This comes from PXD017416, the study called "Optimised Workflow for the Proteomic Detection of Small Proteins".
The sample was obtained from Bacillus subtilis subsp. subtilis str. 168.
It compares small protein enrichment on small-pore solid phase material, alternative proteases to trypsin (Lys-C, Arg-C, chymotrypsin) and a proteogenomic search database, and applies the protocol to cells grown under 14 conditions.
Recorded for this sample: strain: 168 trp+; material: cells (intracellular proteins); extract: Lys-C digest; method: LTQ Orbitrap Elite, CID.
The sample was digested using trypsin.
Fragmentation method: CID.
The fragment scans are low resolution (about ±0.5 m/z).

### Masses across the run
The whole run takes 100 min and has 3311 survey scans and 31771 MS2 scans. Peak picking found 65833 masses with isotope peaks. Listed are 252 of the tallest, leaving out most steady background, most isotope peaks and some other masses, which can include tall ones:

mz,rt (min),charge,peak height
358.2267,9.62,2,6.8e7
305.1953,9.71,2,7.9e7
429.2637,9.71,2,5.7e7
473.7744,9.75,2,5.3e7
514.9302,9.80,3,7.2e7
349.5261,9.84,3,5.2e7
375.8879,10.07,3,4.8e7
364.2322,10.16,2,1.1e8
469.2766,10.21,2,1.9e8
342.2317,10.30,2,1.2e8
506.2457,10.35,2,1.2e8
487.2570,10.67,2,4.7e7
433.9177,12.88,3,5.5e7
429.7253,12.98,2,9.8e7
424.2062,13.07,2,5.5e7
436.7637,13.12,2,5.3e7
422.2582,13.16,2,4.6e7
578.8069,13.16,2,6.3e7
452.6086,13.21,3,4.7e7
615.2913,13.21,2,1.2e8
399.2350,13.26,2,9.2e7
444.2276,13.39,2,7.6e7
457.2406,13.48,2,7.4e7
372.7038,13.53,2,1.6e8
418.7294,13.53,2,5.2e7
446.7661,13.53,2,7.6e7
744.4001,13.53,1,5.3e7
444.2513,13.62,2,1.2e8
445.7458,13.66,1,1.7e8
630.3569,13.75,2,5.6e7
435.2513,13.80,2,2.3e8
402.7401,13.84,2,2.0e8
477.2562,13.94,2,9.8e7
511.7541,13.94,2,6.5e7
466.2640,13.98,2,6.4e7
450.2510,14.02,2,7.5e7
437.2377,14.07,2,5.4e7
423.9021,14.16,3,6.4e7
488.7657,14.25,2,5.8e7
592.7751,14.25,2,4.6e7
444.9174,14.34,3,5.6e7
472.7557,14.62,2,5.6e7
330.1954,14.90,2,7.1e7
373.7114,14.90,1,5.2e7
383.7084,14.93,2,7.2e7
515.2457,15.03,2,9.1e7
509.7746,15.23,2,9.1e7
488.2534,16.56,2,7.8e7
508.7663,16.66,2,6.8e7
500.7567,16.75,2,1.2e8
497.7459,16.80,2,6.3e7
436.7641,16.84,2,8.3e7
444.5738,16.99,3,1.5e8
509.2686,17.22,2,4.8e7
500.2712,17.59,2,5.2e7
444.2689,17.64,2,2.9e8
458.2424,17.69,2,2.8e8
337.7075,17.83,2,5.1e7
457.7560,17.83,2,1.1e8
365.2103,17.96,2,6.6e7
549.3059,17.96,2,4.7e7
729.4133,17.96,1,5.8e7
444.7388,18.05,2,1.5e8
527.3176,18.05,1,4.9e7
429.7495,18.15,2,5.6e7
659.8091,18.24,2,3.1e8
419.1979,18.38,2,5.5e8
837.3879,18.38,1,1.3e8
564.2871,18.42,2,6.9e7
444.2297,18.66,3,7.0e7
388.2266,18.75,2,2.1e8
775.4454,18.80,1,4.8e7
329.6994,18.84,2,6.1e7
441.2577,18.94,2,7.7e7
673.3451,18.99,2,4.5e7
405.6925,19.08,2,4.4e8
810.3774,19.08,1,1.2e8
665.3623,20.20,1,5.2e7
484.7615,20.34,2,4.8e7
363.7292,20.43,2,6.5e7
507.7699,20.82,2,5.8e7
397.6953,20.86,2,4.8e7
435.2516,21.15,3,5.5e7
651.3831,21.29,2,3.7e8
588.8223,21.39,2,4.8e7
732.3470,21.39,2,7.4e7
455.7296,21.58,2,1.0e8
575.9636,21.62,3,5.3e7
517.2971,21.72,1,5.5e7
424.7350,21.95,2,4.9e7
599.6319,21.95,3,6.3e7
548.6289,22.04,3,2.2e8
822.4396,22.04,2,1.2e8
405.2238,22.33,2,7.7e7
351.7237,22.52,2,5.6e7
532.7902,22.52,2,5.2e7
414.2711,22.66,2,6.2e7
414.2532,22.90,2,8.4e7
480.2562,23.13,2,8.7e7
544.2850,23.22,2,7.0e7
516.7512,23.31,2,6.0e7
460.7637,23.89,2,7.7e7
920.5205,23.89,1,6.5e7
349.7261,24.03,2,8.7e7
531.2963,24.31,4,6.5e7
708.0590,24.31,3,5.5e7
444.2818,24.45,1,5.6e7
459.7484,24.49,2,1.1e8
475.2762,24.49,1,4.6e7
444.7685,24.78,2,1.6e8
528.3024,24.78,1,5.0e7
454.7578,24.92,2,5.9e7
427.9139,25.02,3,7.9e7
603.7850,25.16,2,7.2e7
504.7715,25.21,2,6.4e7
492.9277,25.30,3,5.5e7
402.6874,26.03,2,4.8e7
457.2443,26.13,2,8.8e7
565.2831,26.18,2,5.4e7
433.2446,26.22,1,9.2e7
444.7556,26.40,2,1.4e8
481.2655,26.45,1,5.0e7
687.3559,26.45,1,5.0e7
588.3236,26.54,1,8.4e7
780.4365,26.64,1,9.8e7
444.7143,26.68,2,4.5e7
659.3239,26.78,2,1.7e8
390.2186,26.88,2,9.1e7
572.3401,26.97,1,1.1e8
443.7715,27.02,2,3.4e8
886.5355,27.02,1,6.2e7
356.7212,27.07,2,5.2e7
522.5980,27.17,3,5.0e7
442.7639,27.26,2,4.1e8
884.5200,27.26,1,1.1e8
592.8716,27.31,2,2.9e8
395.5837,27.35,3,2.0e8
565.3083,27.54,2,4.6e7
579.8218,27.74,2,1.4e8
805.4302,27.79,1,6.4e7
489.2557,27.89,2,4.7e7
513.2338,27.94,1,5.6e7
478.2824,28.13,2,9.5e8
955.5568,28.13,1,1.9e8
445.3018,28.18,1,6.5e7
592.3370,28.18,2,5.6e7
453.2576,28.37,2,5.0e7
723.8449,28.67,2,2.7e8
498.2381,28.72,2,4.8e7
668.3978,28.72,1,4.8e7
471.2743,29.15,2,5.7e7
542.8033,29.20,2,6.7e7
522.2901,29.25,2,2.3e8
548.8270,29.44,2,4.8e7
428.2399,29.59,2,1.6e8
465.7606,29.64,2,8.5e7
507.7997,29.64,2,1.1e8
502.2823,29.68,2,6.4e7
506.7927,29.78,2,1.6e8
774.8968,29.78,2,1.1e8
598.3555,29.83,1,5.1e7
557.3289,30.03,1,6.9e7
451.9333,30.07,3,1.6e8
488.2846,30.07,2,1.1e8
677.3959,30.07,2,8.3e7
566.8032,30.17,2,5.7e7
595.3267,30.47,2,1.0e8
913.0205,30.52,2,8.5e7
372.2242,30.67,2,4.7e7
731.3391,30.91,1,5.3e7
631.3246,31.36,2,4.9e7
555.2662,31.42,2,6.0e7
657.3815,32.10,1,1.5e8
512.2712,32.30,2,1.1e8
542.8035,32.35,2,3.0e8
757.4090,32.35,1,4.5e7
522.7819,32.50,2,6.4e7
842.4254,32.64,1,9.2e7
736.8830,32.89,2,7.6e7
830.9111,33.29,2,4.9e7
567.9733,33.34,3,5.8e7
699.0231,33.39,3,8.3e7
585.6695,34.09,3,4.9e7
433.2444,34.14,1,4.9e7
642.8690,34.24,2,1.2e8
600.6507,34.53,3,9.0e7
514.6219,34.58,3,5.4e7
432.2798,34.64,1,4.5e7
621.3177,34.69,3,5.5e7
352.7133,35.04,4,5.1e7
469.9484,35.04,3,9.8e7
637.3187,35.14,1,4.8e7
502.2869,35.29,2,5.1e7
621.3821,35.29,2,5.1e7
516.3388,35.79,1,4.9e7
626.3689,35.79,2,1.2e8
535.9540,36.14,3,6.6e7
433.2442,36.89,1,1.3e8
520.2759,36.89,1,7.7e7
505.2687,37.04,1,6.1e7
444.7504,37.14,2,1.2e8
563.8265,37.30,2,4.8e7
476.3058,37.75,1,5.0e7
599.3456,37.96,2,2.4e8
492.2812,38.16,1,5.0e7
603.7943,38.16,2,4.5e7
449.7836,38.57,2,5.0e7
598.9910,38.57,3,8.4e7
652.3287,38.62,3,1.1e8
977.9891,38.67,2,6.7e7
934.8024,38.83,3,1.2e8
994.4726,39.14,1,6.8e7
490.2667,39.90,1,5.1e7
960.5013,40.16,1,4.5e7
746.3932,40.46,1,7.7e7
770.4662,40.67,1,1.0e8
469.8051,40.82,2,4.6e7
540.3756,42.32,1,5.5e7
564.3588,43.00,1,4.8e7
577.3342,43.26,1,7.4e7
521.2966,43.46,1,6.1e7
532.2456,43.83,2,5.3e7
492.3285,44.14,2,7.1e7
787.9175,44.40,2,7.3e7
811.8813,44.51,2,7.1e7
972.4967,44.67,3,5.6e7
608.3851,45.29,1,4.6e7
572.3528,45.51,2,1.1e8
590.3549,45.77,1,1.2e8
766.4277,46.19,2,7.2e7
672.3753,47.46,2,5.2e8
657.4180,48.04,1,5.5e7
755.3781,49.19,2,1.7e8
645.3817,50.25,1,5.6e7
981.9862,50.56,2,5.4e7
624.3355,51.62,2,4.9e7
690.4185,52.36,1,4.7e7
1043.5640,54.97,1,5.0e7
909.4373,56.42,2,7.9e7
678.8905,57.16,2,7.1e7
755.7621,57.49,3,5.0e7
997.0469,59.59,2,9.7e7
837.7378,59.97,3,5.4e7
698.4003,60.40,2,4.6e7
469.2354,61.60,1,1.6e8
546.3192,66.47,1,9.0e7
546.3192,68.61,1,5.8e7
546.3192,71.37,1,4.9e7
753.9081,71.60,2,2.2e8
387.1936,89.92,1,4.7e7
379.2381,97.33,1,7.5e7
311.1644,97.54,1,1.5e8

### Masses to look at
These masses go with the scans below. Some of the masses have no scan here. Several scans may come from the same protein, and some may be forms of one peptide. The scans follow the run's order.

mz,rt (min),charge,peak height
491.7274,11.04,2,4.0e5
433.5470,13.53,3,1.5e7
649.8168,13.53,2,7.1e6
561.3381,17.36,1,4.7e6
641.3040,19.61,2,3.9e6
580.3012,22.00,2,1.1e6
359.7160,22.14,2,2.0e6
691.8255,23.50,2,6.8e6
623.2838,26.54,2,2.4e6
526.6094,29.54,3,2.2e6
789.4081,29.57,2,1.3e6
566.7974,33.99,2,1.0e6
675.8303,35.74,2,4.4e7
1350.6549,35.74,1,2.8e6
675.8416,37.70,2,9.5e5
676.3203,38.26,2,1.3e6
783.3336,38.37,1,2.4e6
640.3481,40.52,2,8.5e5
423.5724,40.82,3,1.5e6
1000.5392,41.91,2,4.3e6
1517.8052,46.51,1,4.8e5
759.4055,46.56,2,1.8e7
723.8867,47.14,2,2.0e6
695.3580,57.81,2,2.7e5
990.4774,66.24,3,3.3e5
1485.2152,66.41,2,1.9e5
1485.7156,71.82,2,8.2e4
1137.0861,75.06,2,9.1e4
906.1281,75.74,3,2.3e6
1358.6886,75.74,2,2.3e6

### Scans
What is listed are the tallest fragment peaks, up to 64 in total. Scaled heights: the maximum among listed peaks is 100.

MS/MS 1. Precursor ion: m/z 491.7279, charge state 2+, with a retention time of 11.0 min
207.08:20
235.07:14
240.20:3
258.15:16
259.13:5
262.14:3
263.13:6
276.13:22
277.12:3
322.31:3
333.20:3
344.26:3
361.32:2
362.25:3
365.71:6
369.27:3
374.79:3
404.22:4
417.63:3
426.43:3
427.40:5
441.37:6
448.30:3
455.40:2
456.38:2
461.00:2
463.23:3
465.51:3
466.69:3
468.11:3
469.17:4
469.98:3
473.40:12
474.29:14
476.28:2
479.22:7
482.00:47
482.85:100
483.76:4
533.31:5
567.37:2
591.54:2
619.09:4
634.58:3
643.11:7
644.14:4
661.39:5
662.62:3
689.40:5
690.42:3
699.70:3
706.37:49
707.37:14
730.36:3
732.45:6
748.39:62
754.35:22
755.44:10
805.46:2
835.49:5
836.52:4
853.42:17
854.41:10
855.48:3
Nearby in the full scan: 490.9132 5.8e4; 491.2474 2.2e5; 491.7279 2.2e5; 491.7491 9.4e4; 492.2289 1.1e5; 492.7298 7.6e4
Interpretation: SFSQEAADK
Estimated confidence: confident, 99%
Source protein: Triosephosphate isomerase (tpiA, P27876)
Interpreted peaks: 262.14: y2, 333.20: y3, 404.22: y4, 533.31: y5, 661.39: y6, 748.39: y7, 235.07: b2, 258.15: y5-18^2+, 730.36: y7-18, 207.08: a2, 482.85: p-18^2+

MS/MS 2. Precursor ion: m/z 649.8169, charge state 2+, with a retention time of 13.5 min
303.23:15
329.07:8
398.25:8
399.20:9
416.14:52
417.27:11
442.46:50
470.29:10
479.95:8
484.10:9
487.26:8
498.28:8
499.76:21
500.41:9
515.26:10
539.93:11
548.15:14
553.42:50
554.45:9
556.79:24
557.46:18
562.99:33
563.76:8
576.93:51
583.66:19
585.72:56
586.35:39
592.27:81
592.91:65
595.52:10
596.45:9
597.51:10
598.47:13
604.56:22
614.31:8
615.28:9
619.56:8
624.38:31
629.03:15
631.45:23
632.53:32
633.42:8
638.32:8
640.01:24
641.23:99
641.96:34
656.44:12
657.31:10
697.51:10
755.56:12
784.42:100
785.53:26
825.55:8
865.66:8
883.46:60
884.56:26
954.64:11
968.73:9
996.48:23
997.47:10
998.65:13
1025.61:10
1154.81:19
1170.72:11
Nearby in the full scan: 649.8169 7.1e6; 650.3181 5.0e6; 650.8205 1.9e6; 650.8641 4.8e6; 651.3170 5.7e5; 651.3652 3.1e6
Interpretation: DANDVC(cam)AHIRK
Estimated confidence: confident, 99%
Source protein: Triosephosphate isomerase (tpiA, P27876)
Interpreted peaks: 303.23: y2, 553.42: y4, 624.38: y5, 784.42: y6, 883.46: y7, 998.65: y8, 499.76: y8^2+, 556.79: y9^2+, 592.27: y10^2+, 416.14: b4, 515.26: b5, 996.48: b9, 576.93: b10^2+, 498.28: b5-17, 487.26: a5, 399.20: b4-17 or y3-17, 442.46: y7^2+ or b8^2+, 641.23: p-18^2+, 417.27: b4 isotope, 554.45: y4 isotope, 785.53: y6 isotope, 884.56: y7 isotope, 997.47: b9 isotope

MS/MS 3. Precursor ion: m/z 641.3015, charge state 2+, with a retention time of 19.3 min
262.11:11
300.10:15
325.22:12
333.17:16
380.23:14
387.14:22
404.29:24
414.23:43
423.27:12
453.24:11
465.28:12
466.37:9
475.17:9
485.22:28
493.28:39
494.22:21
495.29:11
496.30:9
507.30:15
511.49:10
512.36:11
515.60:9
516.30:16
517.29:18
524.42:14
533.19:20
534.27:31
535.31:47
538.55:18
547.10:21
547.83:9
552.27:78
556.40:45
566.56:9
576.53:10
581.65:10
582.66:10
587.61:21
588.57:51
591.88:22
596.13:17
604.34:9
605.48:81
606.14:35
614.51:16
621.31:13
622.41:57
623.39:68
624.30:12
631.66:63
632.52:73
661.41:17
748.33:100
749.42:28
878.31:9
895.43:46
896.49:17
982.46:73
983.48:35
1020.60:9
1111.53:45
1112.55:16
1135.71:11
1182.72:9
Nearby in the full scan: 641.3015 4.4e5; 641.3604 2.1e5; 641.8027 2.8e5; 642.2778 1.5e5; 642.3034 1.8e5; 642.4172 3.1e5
Against scan 1, this peptide measures about 299.15 Da heavier. Shared peaks include that scan's y2, y3, y4, y5, y6 and y7. Shifted by that mass: scan 1's b2 to 534.27 (b5 here).
Interpretation: VAESFSQEAADK
Estimated confidence: confident, 99%
Source protein: Triosephosphate isomerase (tpiA, P27876)
Interpreted peaks: 262.11: y2, 333.17: y3, 404.29: y4, 533.19: y5, 661.41: y6, 748.33: y7, 895.43: y8, 982.46: y9, 1111.53: y10, 556.40: y10^2+, 591.88: y11^2+, 300.10: b3, 387.14: b4, 534.27: b5, 621.31: b6, 878.31: b8, 1020.60: b10, 516.30: b5-18, 632.52: p-18^2+, 896.49: y8 isotope, 983.48: y9 isotope, 1112.55: y10 isotope

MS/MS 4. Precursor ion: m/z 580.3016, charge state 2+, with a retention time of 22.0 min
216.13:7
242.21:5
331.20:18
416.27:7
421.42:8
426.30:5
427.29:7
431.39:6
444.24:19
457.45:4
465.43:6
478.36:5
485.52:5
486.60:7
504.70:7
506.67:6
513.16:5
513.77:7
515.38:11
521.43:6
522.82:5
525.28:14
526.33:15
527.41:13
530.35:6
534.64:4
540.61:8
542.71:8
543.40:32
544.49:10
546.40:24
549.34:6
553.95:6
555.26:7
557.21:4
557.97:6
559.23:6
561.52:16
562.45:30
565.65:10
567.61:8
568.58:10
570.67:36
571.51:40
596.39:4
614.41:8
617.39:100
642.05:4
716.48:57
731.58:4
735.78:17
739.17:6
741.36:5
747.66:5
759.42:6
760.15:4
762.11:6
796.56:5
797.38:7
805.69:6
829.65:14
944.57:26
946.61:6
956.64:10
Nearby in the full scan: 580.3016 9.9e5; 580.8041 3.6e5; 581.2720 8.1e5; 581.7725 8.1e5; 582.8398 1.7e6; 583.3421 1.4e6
Interpretation: no reliable match

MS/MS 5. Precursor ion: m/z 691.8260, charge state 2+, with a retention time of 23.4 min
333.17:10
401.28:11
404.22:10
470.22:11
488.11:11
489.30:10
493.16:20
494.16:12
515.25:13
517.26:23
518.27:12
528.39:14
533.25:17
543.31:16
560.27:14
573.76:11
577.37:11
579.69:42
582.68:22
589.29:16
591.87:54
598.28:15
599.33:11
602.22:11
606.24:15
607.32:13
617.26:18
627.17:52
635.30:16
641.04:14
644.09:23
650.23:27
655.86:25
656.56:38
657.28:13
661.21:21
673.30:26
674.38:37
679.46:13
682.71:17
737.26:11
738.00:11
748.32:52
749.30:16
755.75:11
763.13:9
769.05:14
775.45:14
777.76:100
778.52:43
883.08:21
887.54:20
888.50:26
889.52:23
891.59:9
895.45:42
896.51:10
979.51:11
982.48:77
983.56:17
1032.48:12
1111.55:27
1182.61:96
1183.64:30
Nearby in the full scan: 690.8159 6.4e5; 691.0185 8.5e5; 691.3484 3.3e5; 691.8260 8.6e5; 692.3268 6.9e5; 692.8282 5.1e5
Against scan 3, this peptide measures about 101.05 Da heavier. Recurring here: scan 3's y4, y5, y6, y7, y8, y9, y10 and y11^2+. Moved by the same mass: that scan's b3 to 401.28 (b4 here), b5 to 635.30 (b6 here), b8 to 979.51 (b9 here).
Interpretation: TVAESFSQEAADK
Estimated confidence: confident, 99%
Source protein: Triosephosphate isomerase (tpiA, P27876)
Interpreted peaks: 333.17: y3, 404.22: y4, 533.25: y5, 661.21: y6, 748.32: y7, 895.45: y8, 982.48: y9, 1111.55: y10, 1182.61: y11, 591.87: y11^2+, 401.28: b4, 635.30: b6, 979.51: b9, 515.25: y5-18, 470.22: b5-18, 617.26: b6-18, 1032.48: b10-18, 682.71: p-18^2+, 749.30: y7 isotope, 896.51: y8 isotope, 983.56: y9 isotope, 1183.64: y11 isotope

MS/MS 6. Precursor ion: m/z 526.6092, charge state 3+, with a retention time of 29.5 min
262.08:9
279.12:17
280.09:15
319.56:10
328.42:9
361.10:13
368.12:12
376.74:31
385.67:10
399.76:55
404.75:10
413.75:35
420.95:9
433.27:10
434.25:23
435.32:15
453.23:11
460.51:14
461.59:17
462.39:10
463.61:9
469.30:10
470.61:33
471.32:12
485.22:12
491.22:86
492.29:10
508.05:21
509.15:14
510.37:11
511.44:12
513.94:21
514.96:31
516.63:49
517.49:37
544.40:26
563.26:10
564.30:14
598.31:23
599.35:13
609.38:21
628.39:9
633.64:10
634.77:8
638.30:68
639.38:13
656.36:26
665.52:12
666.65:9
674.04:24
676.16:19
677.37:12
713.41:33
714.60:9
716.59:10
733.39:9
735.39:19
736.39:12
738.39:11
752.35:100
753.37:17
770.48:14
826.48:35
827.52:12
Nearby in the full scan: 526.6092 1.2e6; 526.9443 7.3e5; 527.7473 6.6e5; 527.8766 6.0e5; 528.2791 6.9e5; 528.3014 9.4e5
Interpretation: VKGELEGINFGESAK
Estimated confidence: confident, 99%
Source protein: 2,3,4,5-tetrahydropyridine-2,6-dicarboxylate N-acetyltransferase (dapH, O34981)
Interpreted peaks: 434.25: y4, 491.22: y5, 638.30: y6, 752.35: y7, 376.74: y7^2+, 433.27: y8^2+, 656.36: b6, 713.41: b7, 826.48: b8, 413.75: b8^2+, 470.61: b9^2+, 544.40: b10^2+, 716.59: b14^2+, 628.39: a6 or b12-18^2+, 492.29: y5 isotope, 639.38: y6 isotope, 714.60: b7 isotope, 753.37: y7 isotope, 827.52: b8 isotope

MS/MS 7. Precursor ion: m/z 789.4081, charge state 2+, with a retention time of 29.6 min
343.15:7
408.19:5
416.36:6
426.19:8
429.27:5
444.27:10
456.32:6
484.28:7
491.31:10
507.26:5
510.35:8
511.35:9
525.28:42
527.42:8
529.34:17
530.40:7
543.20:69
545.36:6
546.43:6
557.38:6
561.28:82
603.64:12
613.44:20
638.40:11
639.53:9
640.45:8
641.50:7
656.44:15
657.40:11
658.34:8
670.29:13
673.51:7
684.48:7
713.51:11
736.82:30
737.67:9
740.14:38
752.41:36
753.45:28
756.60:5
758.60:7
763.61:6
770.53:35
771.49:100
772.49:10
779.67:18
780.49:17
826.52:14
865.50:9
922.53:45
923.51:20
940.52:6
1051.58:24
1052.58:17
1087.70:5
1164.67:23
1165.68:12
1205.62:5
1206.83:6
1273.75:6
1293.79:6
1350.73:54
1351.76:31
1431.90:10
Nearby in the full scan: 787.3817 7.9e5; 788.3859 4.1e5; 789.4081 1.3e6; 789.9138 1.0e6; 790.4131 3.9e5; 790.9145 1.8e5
The same neutral mass as scan 6, in a different charge state and at about the same time. Shared peaks include scan 6's b6, b7, b8, y5 and y7.
Interpretation: VKGELEGINFGESAK
Estimated confidence: confident, 99%
Source protein: 2,3,4,5-tetrahydropyridine-2,6-dicarboxylate N-acetyltransferase (dapH, O34981)
Interpreted peaks: 491.31: y5, 752.41: y7, 865.50: y8, 922.53: y9, 1051.58: y10, 1164.67: y11, 1293.79: y12, 1350.73: y13, 740.14: y14^2+, 527.42: b5, 656.44: b6, 713.51: b7, 826.52: b8, 940.52: b9, 1087.70: b10, 1273.75: b12, 1431.90: b14, 416.36: y4-18, 510.35: b5-17, 638.40: y6 or b6-18, 1052.58: y10 isotope, 1165.68: y11 isotope, 1351.76: y13 isotope

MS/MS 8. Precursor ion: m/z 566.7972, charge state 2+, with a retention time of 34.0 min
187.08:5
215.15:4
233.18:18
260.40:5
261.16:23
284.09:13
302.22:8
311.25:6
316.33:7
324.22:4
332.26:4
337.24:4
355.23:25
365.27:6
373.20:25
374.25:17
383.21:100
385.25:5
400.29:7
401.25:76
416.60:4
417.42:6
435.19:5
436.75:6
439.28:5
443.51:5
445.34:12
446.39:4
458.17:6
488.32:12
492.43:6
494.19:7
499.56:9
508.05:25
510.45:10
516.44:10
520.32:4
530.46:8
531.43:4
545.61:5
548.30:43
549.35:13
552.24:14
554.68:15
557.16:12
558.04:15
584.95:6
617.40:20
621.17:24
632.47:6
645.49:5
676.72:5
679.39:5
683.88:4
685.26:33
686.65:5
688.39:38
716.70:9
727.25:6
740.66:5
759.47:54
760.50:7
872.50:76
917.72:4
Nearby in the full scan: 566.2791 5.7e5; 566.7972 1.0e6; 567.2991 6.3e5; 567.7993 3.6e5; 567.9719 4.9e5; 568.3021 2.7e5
Interpretation: LFLAAEDPEK
Estimated confidence: confident, 99%
Source protein: ATP-dependent Clp protease proteolytic subunit (clpP, P80244)
Interpreted peaks: 373.20: y3, 488.32: y4, 617.40: y5, 688.39: y6, 759.47: y7, 872.50: y8, 510.45: y9^2+, 261.16: b2, 445.34: b4, 516.44: b5, 645.49: b6, 355.23: y3-18, 233.18: a2, 417.42: a4, 558.04: p-18^2+, 446.39: b4 isotope

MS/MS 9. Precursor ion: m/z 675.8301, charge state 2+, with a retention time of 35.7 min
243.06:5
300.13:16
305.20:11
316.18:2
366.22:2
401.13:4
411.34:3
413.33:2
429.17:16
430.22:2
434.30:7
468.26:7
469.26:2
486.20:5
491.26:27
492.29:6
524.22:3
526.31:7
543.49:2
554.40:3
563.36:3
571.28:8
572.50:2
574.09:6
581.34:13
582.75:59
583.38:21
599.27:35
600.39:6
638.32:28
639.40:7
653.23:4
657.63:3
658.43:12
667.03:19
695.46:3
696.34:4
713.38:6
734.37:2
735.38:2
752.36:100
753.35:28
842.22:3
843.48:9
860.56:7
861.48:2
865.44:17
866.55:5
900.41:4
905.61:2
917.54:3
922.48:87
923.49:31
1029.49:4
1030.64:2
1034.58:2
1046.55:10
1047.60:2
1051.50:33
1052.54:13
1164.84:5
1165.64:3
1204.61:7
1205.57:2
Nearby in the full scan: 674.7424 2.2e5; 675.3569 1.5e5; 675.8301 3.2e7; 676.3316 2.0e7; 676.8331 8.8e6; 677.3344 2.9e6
Compared with scan 7, the neutral mass is about 227.16 Da lighter. The peaks in common include that scan's y5, y7, y8, y9 and y10. Shifted by that mass: that scan's b5 to 300.13 (b3 here), b6 to 429.17 (b4 here), b7 to 486.20 (b5 here), b8 to 599.27 (b6 here), b9 to 713.38 (b7 here).
Interpretation: GELEGINFGESAK
Estimated confidence: confident, 99%
Source protein: 2,3,4,5-tetrahydropyridine-2,6-dicarboxylate N-acetyltransferase (dapH, O34981)
Interpreted peaks: 305.20: y3, 434.30: y4, 491.26: y5, 638.32: y6, 752.36: y7, 865.44: y8, 922.48: y9, 1051.50: y10, 526.31: y10^2+, 582.75: y11^2+, 300.13: b3, 429.17: b4, 486.20: b5, 599.27: b6, 713.38: b7, 860.56: b8, 917.54: b9, 1046.55: b10, 1204.61: b12, 734.37: y7-18, 1034.58: y10-17, 411.34: b4-18, 468.26: b5-18, 581.34: b6-18, 695.46: b7-18, 696.34: b7-17, 843.48: b8-17, 900.41: b9-17, 1029.49: b10-17, 401.13: a4, 571.28: a6, 667.03: p-18^2+, 430.22: b4 isotope, 469.26: b5-18 isotope, 492.29: y5 isotope, 600.39: b6 isotope, 639.40: y6 isotope, 753.35: y7 isotope, 861.48: b8 isotope, 866.55: y8 isotope, 923.49: y9 isotope, 1030.64: b10-17 isotope, 1047.60: b10 isotope, 1052.54: y10 isotope, 1205.57: b12 isotope

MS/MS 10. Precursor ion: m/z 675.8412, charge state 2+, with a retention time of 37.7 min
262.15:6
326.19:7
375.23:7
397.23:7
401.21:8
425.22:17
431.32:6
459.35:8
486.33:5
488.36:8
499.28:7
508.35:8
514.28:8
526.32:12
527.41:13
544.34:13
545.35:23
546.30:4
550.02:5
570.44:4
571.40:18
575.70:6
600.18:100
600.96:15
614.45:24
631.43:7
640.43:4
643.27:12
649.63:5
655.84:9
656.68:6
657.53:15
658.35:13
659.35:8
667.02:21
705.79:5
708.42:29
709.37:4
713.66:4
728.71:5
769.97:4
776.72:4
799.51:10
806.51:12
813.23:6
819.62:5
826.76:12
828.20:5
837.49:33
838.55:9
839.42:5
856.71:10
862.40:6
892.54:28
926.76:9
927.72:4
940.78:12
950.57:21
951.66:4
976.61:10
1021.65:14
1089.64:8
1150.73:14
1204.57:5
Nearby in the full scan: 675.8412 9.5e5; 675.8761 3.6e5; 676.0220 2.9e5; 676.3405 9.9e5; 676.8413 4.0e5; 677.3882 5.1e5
Interpretation: AEEALEYGLIDK
Estimated confidence: confident, 99%
Source protein: ATP-dependent Clp protease proteolytic subunit (clpP, P80244)
Interpreted peaks: 262.15: y2, 375.23: y3, 488.36: y4, 545.35: y5, 708.42: y6, 837.49: y7, 950.57: y8, 1021.65: y9, 1150.73: y10, 640.43: y11^2+, 401.21: b4, 514.28: b5, 643.27: b6, 806.51: b7, 976.61: b9, 1089.64: b10, 1204.57: b11, 527.41: y5-18, 486.33: a5, 667.02: p-18^2+, 546.30: y5 isotope, 709.37: y6 isotope, 838.55: y7 isotope, 951.66: y8 isotope

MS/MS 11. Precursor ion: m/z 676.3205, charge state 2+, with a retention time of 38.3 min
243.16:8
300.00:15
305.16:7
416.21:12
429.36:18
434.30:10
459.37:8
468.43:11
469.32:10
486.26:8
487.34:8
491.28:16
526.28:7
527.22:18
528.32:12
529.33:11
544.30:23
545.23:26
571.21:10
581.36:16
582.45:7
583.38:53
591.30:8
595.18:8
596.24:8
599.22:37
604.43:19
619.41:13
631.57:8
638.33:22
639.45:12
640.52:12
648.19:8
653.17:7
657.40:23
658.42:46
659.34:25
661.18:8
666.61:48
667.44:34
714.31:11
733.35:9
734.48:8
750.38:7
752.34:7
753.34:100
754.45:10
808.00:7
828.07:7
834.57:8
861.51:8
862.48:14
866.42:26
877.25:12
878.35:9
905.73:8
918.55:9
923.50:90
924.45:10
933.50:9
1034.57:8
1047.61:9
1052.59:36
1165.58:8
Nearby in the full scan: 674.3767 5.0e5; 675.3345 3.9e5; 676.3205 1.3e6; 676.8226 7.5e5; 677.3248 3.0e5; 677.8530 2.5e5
Compared with scan 9, this peptide measures about 0.98 Da heavier. Shared peaks include scan 9's b4, b5, b6, y3, y4, y5 and y6.
Interpretation: GELEGIN(deam)FGESAK
Estimated confidence: confident, 99%
Source protein: 2,3,4,5-tetrahydropyridine-2,6-dicarboxylate N-acetyltransferase (dapH, O34981)
Interpreted peaks: 305.16: y3, 434.30: y4, 491.28: y5, 638.33: y6, 753.34: y7, 866.42: y8, 923.50: y9, 1052.59: y10, 1165.58: y11, 583.38: y11^2+, 429.36: b4, 486.26: b5, 599.22: b6, 714.31: b7, 861.51: b8, 918.55: b9, 1047.61: b10, 416.21: y4-18, 1034.57: y10-18, 581.36: b6-18, 582.45: b6-18 isotope, 639.45: y6 isotope, 754.45: y7 isotope, 924.45: y9 isotope

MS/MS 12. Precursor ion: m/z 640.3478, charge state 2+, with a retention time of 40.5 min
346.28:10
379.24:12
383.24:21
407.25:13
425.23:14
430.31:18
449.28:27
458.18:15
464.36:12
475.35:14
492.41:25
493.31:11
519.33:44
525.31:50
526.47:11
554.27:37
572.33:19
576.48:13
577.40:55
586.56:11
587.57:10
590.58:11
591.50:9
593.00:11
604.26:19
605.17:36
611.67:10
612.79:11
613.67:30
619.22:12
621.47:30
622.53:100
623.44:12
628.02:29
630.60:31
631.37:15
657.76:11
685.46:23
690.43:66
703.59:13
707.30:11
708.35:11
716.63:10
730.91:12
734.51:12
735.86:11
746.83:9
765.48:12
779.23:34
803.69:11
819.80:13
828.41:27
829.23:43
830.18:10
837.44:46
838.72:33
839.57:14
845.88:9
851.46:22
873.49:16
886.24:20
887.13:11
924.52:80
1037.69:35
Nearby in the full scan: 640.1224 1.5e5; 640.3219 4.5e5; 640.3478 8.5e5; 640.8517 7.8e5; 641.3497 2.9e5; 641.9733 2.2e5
Interpretation: EIISFIQNSTK
Estimated confidence: confident, 99%
Source protein: 2,3,4,5-tetrahydropyridine-2,6-dicarboxylate N-acetyltransferase (dapH, O34981)
Interpreted peaks: 449.28: y4, 577.40: y5, 690.43: y6, 837.44: y7, 924.52: y8, 1037.69: y9, 519.33: y9^2+, 425.23: b4-18, 572.33: b5-18, 685.46: b6-18

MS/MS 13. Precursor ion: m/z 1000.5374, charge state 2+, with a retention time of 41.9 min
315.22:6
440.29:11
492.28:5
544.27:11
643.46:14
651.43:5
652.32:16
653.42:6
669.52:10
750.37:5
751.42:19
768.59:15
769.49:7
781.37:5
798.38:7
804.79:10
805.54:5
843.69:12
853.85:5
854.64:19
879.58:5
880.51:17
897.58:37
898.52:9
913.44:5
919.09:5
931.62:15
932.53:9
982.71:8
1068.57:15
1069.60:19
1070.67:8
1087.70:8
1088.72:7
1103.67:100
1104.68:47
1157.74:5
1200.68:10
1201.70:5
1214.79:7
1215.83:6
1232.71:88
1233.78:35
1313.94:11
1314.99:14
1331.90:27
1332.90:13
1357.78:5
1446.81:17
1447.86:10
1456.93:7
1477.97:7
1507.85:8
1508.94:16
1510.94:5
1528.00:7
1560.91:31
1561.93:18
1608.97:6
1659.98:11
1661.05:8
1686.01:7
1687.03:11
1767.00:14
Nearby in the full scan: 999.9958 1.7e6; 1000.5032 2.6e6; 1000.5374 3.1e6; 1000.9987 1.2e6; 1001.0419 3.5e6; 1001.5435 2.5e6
Interpretation: GAIVVNDVEPYTVVAGTPAK
Estimated confidence: confident, 99%
Source protein: 2,3,4,5-tetrahydropyridine-2,6-dicarboxylate N-acetyltransferase (dapH, O34981)
Interpreted peaks: 315.22: y3, 544.27: y6, 643.46: y7, 843.69: y9, 1103.67: y11, 1232.71: y12, 1331.90: y13, 1446.81: y14, 1560.91: y15, 1659.98: y16, 440.29: b5, 669.52: b7, 768.59: b8, 897.58: b9, 1157.74: b11, 1357.78: b13, 1456.93: b14, 1528.00: b15, 1686.01: b17, 1214.79: y12-18, 651.43: b7-18, 652.32: b7-17, 750.37: b8-18, 751.42: b8-17, 879.58: b9-18, 880.51: b9-17, 1510.94: b15-17, 653.42: b7-17 isotope, 769.49: b8 isotope, 898.52: b9 isotope, 1104.68: y11 isotope, 1215.83: y12-18 isotope, 1233.78: y12 isotope, 1332.90: y13 isotope, 1447.86: y14 isotope, 1561.93: y15 isotope, 1661.05: y16 isotope

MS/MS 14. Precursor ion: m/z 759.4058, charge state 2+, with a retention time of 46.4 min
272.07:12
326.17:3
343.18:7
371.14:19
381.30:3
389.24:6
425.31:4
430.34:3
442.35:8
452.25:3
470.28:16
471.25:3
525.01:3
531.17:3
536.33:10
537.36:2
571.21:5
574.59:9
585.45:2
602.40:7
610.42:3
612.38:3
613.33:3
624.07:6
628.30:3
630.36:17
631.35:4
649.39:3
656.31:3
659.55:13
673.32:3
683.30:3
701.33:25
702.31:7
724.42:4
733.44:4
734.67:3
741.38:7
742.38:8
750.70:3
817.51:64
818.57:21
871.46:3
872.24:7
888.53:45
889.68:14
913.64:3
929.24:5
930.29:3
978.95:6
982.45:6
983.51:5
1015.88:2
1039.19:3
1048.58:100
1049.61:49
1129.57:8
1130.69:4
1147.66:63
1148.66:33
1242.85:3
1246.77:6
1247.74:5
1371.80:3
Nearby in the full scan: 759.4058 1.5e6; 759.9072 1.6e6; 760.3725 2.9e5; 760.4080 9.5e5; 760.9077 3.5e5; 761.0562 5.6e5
Interpretation: AEAVVC(cam)APALFLEK
Estimated confidence: confident, 99%
Source protein: Triosephosphate isomerase (tpiA, P27876)
Interpreted peaks: 389.24: y3, 536.33: y4, 649.39: y5, 817.51: y7, 888.53: y8, 1048.58: y9, 1147.66: y10, 574.59: y10^2+, 1246.77: y11, 659.55: y12^2+, 272.07: b3, 371.14: b4, 470.28: b5, 630.36: b6, 701.33: b7, 982.45: b10, 1129.57: b11, 1371.80: b13, 871.46: y8-17, 452.25: b5-18, 612.38: b6-18, 683.30: b7-18, 343.18: a4, 442.35: a5, 602.40: a6, 673.32: a7, 471.25: b5 isotope, 537.36: y4 isotope, 702.31: b7 isotope, 818.57: y7 isotope, 889.68: y8 isotope, 1049.61: y9 isotope, 1148.66: y10 isotope, 1247.74: y11 isotope

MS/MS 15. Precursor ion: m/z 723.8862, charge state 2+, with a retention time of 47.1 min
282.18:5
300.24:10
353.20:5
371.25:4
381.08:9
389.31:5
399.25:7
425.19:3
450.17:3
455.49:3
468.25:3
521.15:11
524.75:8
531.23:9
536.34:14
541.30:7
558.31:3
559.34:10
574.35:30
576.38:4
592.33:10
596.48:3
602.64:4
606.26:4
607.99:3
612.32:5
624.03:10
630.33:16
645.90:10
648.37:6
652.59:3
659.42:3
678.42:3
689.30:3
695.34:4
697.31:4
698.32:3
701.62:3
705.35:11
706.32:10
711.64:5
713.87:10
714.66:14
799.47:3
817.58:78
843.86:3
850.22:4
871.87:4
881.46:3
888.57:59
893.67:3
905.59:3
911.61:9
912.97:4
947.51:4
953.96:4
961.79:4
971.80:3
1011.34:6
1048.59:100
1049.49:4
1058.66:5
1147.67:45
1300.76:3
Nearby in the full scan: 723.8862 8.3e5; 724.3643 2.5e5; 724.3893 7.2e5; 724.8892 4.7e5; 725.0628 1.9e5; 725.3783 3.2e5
Against scan 14, the neutral mass is about 71.04 Da lighter. The peaks in common include scan 14's y3, y4, y7, y8, y9, y10, y10^2+ and y12^2+. Moved by the same mass: scan 14's b4 to 300.24 (b3 here), b5 to 399.25 (b4 here), b6 to 559.34 (b5 here), b7 to 630.33 (b6 here), b10 to 911.61 (b9 here).
Interpretation: EAVVC(cam)APALFLEK
Estimated confidence: confident, 99%
Source protein: Triosephosphate isomerase (tpiA, P27876)
Interpreted peaks: 389.31: y3, 536.34: y4, 817.58: y7, 888.57: y8, 1048.59: y9, 1147.67: y10, 574.35: y10^2+, 624.03: y11^2+, 659.42: y12^2+, 300.24: b3, 399.25: b4, 559.34: b5, 630.33: b6, 911.61: b9, 1058.66: b10, 799.47: y7-18, 282.18: b3-18, 541.30: b5-18, 612.32: b6-18, 531.23: a5, 714.66: p-18^2+, 1049.49: y9 isotope

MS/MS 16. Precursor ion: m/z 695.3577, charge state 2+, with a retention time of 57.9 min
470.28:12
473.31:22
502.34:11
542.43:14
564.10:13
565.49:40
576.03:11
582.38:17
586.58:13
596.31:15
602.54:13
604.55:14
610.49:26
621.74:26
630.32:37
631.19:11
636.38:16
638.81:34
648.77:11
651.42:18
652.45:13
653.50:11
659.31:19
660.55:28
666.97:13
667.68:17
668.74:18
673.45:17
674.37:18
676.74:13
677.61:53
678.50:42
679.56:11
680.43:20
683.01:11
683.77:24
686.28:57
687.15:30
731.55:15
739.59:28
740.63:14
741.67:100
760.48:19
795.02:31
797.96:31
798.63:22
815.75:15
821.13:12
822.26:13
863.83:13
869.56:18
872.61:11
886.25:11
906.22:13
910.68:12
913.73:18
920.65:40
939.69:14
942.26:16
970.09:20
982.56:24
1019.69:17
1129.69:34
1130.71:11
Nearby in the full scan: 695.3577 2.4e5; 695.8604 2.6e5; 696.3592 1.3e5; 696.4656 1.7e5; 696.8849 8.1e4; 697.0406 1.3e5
Against scan 14, the neutral mass is about 128.10 Da lighter. The peaks in common include scan 14's b5, b6, b10 and b11. Shifted by that mass: that scan's y8 to 760.48 (y7 here), y9 to 920.65 (y8 here), y10 to 1019.69 (y9 here).
Interpretation: AEAVVC(cam)APALFLE
Estimated confidence: confident, 99%
Source protein: Triosephosphate isomerase (tpiA, P27876)
Interpreted peaks: 760.48: y7, 920.65: y8, 1019.69: y9, 470.28: b5, 630.32: b6, 798.63: b8, 869.56: b9, 982.56: b10, 1129.69: b11, 686.28: p-18^2+, 631.19: b6 isotope, 1130.71: b11 isotope

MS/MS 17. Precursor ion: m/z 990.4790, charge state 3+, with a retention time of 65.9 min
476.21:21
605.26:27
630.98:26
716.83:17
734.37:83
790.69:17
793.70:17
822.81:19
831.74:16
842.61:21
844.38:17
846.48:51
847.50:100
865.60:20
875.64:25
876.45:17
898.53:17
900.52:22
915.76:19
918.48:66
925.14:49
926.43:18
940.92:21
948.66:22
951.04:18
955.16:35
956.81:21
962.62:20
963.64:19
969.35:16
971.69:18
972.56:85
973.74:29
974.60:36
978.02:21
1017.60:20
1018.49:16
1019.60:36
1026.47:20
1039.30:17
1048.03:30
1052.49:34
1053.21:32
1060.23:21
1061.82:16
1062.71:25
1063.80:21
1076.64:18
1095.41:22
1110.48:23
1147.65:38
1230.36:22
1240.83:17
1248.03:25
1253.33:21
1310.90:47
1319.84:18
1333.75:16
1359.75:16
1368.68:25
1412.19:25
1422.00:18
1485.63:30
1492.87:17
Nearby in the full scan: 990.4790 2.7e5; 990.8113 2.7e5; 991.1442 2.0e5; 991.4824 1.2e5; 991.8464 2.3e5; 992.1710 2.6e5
Interpretation: AFIN(deam)GNTGVVFGEWSEIQTAIEENQSK
Estimated confidence: likely, 75%
Alternative assignments: AFINGN(deam)TGVVFGEWSEIQTAIEENQSK [unlikely, 15%]
Source protein: 2,3,4,5-tetrahydropyridine-2,6-dicarboxylate N-acetyltransferase (dapH, O34981)
Interpreted peaks, assuming the first: 476.21: y4, 605.26: y5, 734.37: y6, 847.50: y7, 918.48: y8, 1019.60: y9, 1147.65: y10, 630.98: y11^2+, 925.14: y16^2+, 1048.03: y18^2+, 1319.84: y24^2+, 875.64: b9, 974.60: b10, 1026.47: b19^2+, 1368.68: b25^2+, 1412.19: b26^2+, 900.52: y8-18, 1253.33: y23-18^2+, 846.48: b16-18^2+, 1017.60: b19-18^2+, 1053.21: b20-18^2+, 1359.75: b25-18^2+, 876.45: b9 isotope

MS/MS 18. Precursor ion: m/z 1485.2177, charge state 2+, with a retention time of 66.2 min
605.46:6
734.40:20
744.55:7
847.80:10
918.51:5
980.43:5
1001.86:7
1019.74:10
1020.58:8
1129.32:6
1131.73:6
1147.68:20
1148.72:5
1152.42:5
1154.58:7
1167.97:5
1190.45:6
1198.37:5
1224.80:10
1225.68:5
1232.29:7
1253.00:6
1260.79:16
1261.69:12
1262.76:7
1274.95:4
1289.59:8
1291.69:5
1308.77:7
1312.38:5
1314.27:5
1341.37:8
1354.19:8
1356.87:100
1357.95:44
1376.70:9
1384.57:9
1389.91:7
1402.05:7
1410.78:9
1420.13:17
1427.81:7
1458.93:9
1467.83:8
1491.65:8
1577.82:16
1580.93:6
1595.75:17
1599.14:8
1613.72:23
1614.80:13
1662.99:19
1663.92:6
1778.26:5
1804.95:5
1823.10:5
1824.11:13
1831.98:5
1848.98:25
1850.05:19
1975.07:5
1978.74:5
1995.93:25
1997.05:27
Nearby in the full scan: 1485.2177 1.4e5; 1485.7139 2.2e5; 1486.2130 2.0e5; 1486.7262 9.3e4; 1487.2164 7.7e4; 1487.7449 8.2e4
Interpretation: AFIN(deam)GNTGVVFGEWSEIQTAIEENQSK
Estimated confidence: possible, 55%
Alternative assignments: AFINGN(deam)TGVVFGEWSEIQTAIEENQSK [unlikely, 20%]
Source protein: 2,3,4,5-tetrahydropyridine-2,6-dicarboxylate N-acetyltransferase (dapH, O34981), if the peptide is right
Interpreted peaks, assuming the first: 605.46: y5, 734.40: y6, 918.51: y8, 1019.74: y9, 1147.68: y10, 1260.79: y11, 1389.91: y12, 1662.99: y14, 1848.98: y16, 1995.93: y17, 1580.93: b15, 1823.10: b17, 1458.93: y13-18, 1831.98: y16-17, 1224.80: y22-18^2+, 1289.59: b13-18, 1804.95: b17-18, 1020.58: y9 isotope, 1148.72: y10 isotope, 1261.69: y11 isotope, 1663.92: y14 isotope, 1850.05: y16 isotope, 1997.05: y17 isotope

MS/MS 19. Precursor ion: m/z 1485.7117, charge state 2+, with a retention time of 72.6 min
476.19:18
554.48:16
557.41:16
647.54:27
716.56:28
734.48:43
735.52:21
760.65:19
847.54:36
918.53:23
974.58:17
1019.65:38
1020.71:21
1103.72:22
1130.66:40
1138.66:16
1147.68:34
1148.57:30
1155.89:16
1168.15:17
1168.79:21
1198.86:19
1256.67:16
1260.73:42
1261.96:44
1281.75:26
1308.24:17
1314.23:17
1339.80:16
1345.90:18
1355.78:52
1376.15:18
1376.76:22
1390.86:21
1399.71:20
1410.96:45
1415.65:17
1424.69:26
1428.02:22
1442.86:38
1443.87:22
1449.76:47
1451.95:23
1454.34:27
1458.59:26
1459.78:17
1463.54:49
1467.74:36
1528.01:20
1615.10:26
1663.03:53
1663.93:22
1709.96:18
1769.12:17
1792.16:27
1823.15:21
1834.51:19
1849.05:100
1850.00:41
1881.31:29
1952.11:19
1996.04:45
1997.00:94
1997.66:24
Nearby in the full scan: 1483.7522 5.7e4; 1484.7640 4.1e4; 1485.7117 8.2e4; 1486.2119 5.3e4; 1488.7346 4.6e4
Interpretation: AFIN(deam)GNTGVVFGEWSEIQTAIEENQSK picked at isotope +1
Estimated confidence: probable, 90%
Source protein: 2,3,4,5-tetrahydropyridine-2,6-dicarboxylate N-acetyltransferase (dapH, O34981)
Interpreted peaks: 734.48: y6, 847.54: y7, 918.53: y8, 1019.65: y9, 1147.68: y10, 1260.73: y11, 1663.03: y14, 1849.05: y16, 1996.04: y17, 1449.76: y26^2+, 974.58: b10, 1709.96: b16, 1130.66: y10-17, 1103.72: b11-18, 735.52: y6 isotope, 1020.71: y9 isotope, 1148.57: y10 isotope, 1663.93: y14 isotope, 1850.00: y16 isotope

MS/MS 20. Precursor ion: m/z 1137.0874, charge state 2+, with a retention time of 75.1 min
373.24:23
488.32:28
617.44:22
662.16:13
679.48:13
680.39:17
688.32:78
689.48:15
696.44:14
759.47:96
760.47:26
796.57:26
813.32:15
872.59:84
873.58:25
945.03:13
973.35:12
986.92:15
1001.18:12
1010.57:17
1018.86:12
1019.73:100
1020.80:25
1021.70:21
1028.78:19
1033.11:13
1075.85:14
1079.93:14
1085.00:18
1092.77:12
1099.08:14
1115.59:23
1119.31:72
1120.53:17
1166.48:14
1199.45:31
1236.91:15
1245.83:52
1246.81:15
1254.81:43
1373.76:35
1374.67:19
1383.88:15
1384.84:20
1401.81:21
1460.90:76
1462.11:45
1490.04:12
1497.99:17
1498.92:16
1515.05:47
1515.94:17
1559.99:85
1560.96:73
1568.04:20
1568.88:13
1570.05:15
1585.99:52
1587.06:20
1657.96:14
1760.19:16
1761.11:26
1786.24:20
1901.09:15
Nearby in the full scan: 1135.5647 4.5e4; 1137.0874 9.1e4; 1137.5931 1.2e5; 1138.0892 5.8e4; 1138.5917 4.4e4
Compared with scan 8, the neutral mass is about 1140.58 Da heavier. The peaks in common include that scan's y3, y4, y5, y6, y7 and y8. Shifted by that mass: that scan's b2 to 1401.81 (b13 here), b4 to 1585.99 (b15 here).
Interpretation: DNVANSIVSQLLFLAAEDPEK
Estimated confidence: confident, 99%
Source protein: ATP-dependent Clp protease proteolytic subunit (clpP, P80244)
Interpreted peaks: 373.24: y3, 488.32: y4, 617.44: y5, 688.32: y6, 759.47: y7, 872.59: y8, 1019.73: y9, 1245.83: y11, 1373.76: y12, 1460.90: y13, 1559.99: y14, 1760.19: y16, 973.35: y18^2+, 1079.93: y20^2+, 1028.78: b10, 1254.81: b12, 1401.81: b13, 1515.05: b14, 1585.99: b15, 1901.09: b18, 696.44: b7-18, 796.57: b8-17, 1010.57: b10-18, 1383.88: b13-18, 1384.84: b13-17, 1497.99: b14-17, 1568.04: b15-18, 689.48: y6 isotope, 760.47: y7 isotope, 873.58: y8 isotope, 1020.80: y9 isotope, 1246.81: y11 isotope, 1374.67: y12 isotope, 1498.92: b14-17 isotope, 1515.94: b14 isotope, 1560.96: y14 isotope, 1568.88: b15-18 isotope, 1587.06: b15 isotope

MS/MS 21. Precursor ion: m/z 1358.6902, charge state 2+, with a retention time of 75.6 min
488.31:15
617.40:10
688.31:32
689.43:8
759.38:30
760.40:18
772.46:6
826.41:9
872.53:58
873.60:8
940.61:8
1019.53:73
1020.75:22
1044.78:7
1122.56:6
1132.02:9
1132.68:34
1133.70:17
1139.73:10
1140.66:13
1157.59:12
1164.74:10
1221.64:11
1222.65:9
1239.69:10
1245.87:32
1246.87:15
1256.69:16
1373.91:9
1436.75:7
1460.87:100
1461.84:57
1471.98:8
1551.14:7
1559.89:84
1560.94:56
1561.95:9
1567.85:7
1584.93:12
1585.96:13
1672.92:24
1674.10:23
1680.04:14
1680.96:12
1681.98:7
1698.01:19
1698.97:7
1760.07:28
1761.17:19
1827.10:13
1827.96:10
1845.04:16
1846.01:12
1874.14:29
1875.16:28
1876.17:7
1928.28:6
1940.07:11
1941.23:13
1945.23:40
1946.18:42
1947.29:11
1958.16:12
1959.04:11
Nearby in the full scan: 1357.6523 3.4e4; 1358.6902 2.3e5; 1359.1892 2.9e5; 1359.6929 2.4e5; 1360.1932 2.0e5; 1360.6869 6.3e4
Against scan 20, this peptide measures about 443.21 Da heavier. Shared peaks include that scan's y7, y8, y9, y11, y12, y13, y14 and y16. Moved by the same mass: scan 20's b12 to 1698.01 (b17 here), b13 to 1845.04 (b18 here), b14 to 1958.16 (b19 here).
Interpretation: GSAIDDNVANSIVSQLLFLAAEDPEK
Estimated confidence: confident, 99%
Source protein: ATP-dependent Clp protease proteolytic subunit (clpP, P80244)
Interpreted peaks: 488.31: y4, 617.40: y5, 688.31: y6, 759.38: y7, 872.53: y8, 1019.53: y9, 1132.68: y10, 1245.87: y11, 1373.91: y12, 1460.87: y13, 1559.89: y14, 1672.92: y15, 1760.07: y16, 1874.14: y17, 1945.23: y18, 772.46: b8, 1157.59: b12, 1256.69: b13, 1584.93: b16, 1698.01: b17, 1845.04: b18, 1958.16: b19, 1928.28: y18-17, 826.41: b9-17, 940.61: b10-17, 1139.73: b12-18, 1140.66: b12-17, 1239.69: b13-17, 1567.85: b16-17, 1680.04: b17-18, 1827.10: b18-18, 1940.07: b19-18, 689.43: y6 isotope, 760.40: y7 isotope, 873.60: y8 isotope, 1133.70: y10 isotope, 1246.87: y11 isotope, 1461.84: y13 isotope, 1560.94: y14 isotope, 1585.96: b16 isotope, 1674.10: y15 isotope, 1698.97: b17 isotope, 1761.17: y16 isotope, 1846.01: b18 isotope, 1875.16: y17 isotope, 1941.23: b19-18 isotope, 1946.18: y18 isotope, 1959.04: b19 isotope

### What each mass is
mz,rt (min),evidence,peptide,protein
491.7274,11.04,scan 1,SFSQEAADK,tpiA
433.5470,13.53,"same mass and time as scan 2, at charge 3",DANDVC(cam)AHIRK,tpiA
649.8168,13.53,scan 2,DANDVC(cam)AHIRK,tpiA
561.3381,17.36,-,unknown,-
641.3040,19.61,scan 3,VAESFSQEAADK,tpiA
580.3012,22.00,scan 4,unknown,-
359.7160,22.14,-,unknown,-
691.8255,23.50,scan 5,TVAESFSQEAADK,tpiA
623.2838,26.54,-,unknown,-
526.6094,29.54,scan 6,VKGELEGINFGESAK,dapH
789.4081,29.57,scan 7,VKGELEGINFGESAK,dapH
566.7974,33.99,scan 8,LFLAAEDPEK,clpP
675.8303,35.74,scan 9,GELEGINFGESAK,dapH
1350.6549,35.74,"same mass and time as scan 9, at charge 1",GELEGINFGESAK,dapH
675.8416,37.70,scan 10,AEEALEYGLIDK,clpP
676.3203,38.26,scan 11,GELEGIN(deam)FGESAK,dapH
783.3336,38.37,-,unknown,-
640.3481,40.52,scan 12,EIISFIQNSTK,dapH
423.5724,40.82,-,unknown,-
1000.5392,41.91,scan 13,GAIVVNDVEPYTVVAGTPAK,dapH
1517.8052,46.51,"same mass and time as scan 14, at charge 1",AEAVVC(cam)APALFLEK,tpiA
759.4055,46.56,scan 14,AEAVVC(cam)APALFLEK,tpiA
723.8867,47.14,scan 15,EAVVC(cam)APALFLEK,tpiA
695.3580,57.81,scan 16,AEAVVC(cam)APALFLE,tpiA
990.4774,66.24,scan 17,AFIN(deam)GNTGVVFGEWSEIQTAIEENQSK (site uncertain),dapH
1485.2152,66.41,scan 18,AFIN(deam)GNTGVVFGEWSEIQTAIEENQSK (uncertain),"dapH, if the peptide is right"
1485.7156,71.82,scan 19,AFIN(deam)GNTGVVFGEWSEIQTAIEENQSK picked at isotope +1,dapH
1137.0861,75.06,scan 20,DNVANSIVSQLLFLAAEDPEK,clpP
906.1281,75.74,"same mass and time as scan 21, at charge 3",GSAIDDNVANSIVSQLLFLAAEDPEK,clpP
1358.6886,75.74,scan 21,GSAIDDNVANSIVSQLLFLAAEDPEK,clpP

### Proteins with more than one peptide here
- Scans 1, 2, 3, 5, 14, 15 and 16: 7 peptides of Triosephosphate isomerase (tpiA, P27876). These scans cover residues 36-49 and 182-205 of its 253 residues.
- Scans 6, 7, 9, 11, 12, 13, 17 and 19: 5 peptides of 2,3,4,5-tetrahydropyridine-2,6-dicarboxylate N-acetyltransferase (dapH, O34981). These scans cover residues 8-18, 26-67 and 195-214 of its 236 residues. Scan 18 may belong here too.
- Scans 8, 10, 20 and 21: 4 peptides of ATP-dependent Clp protease proteolytic subunit (clpP, P80244). These scans cover residues 33-58 and 177-188 of its 197 residues.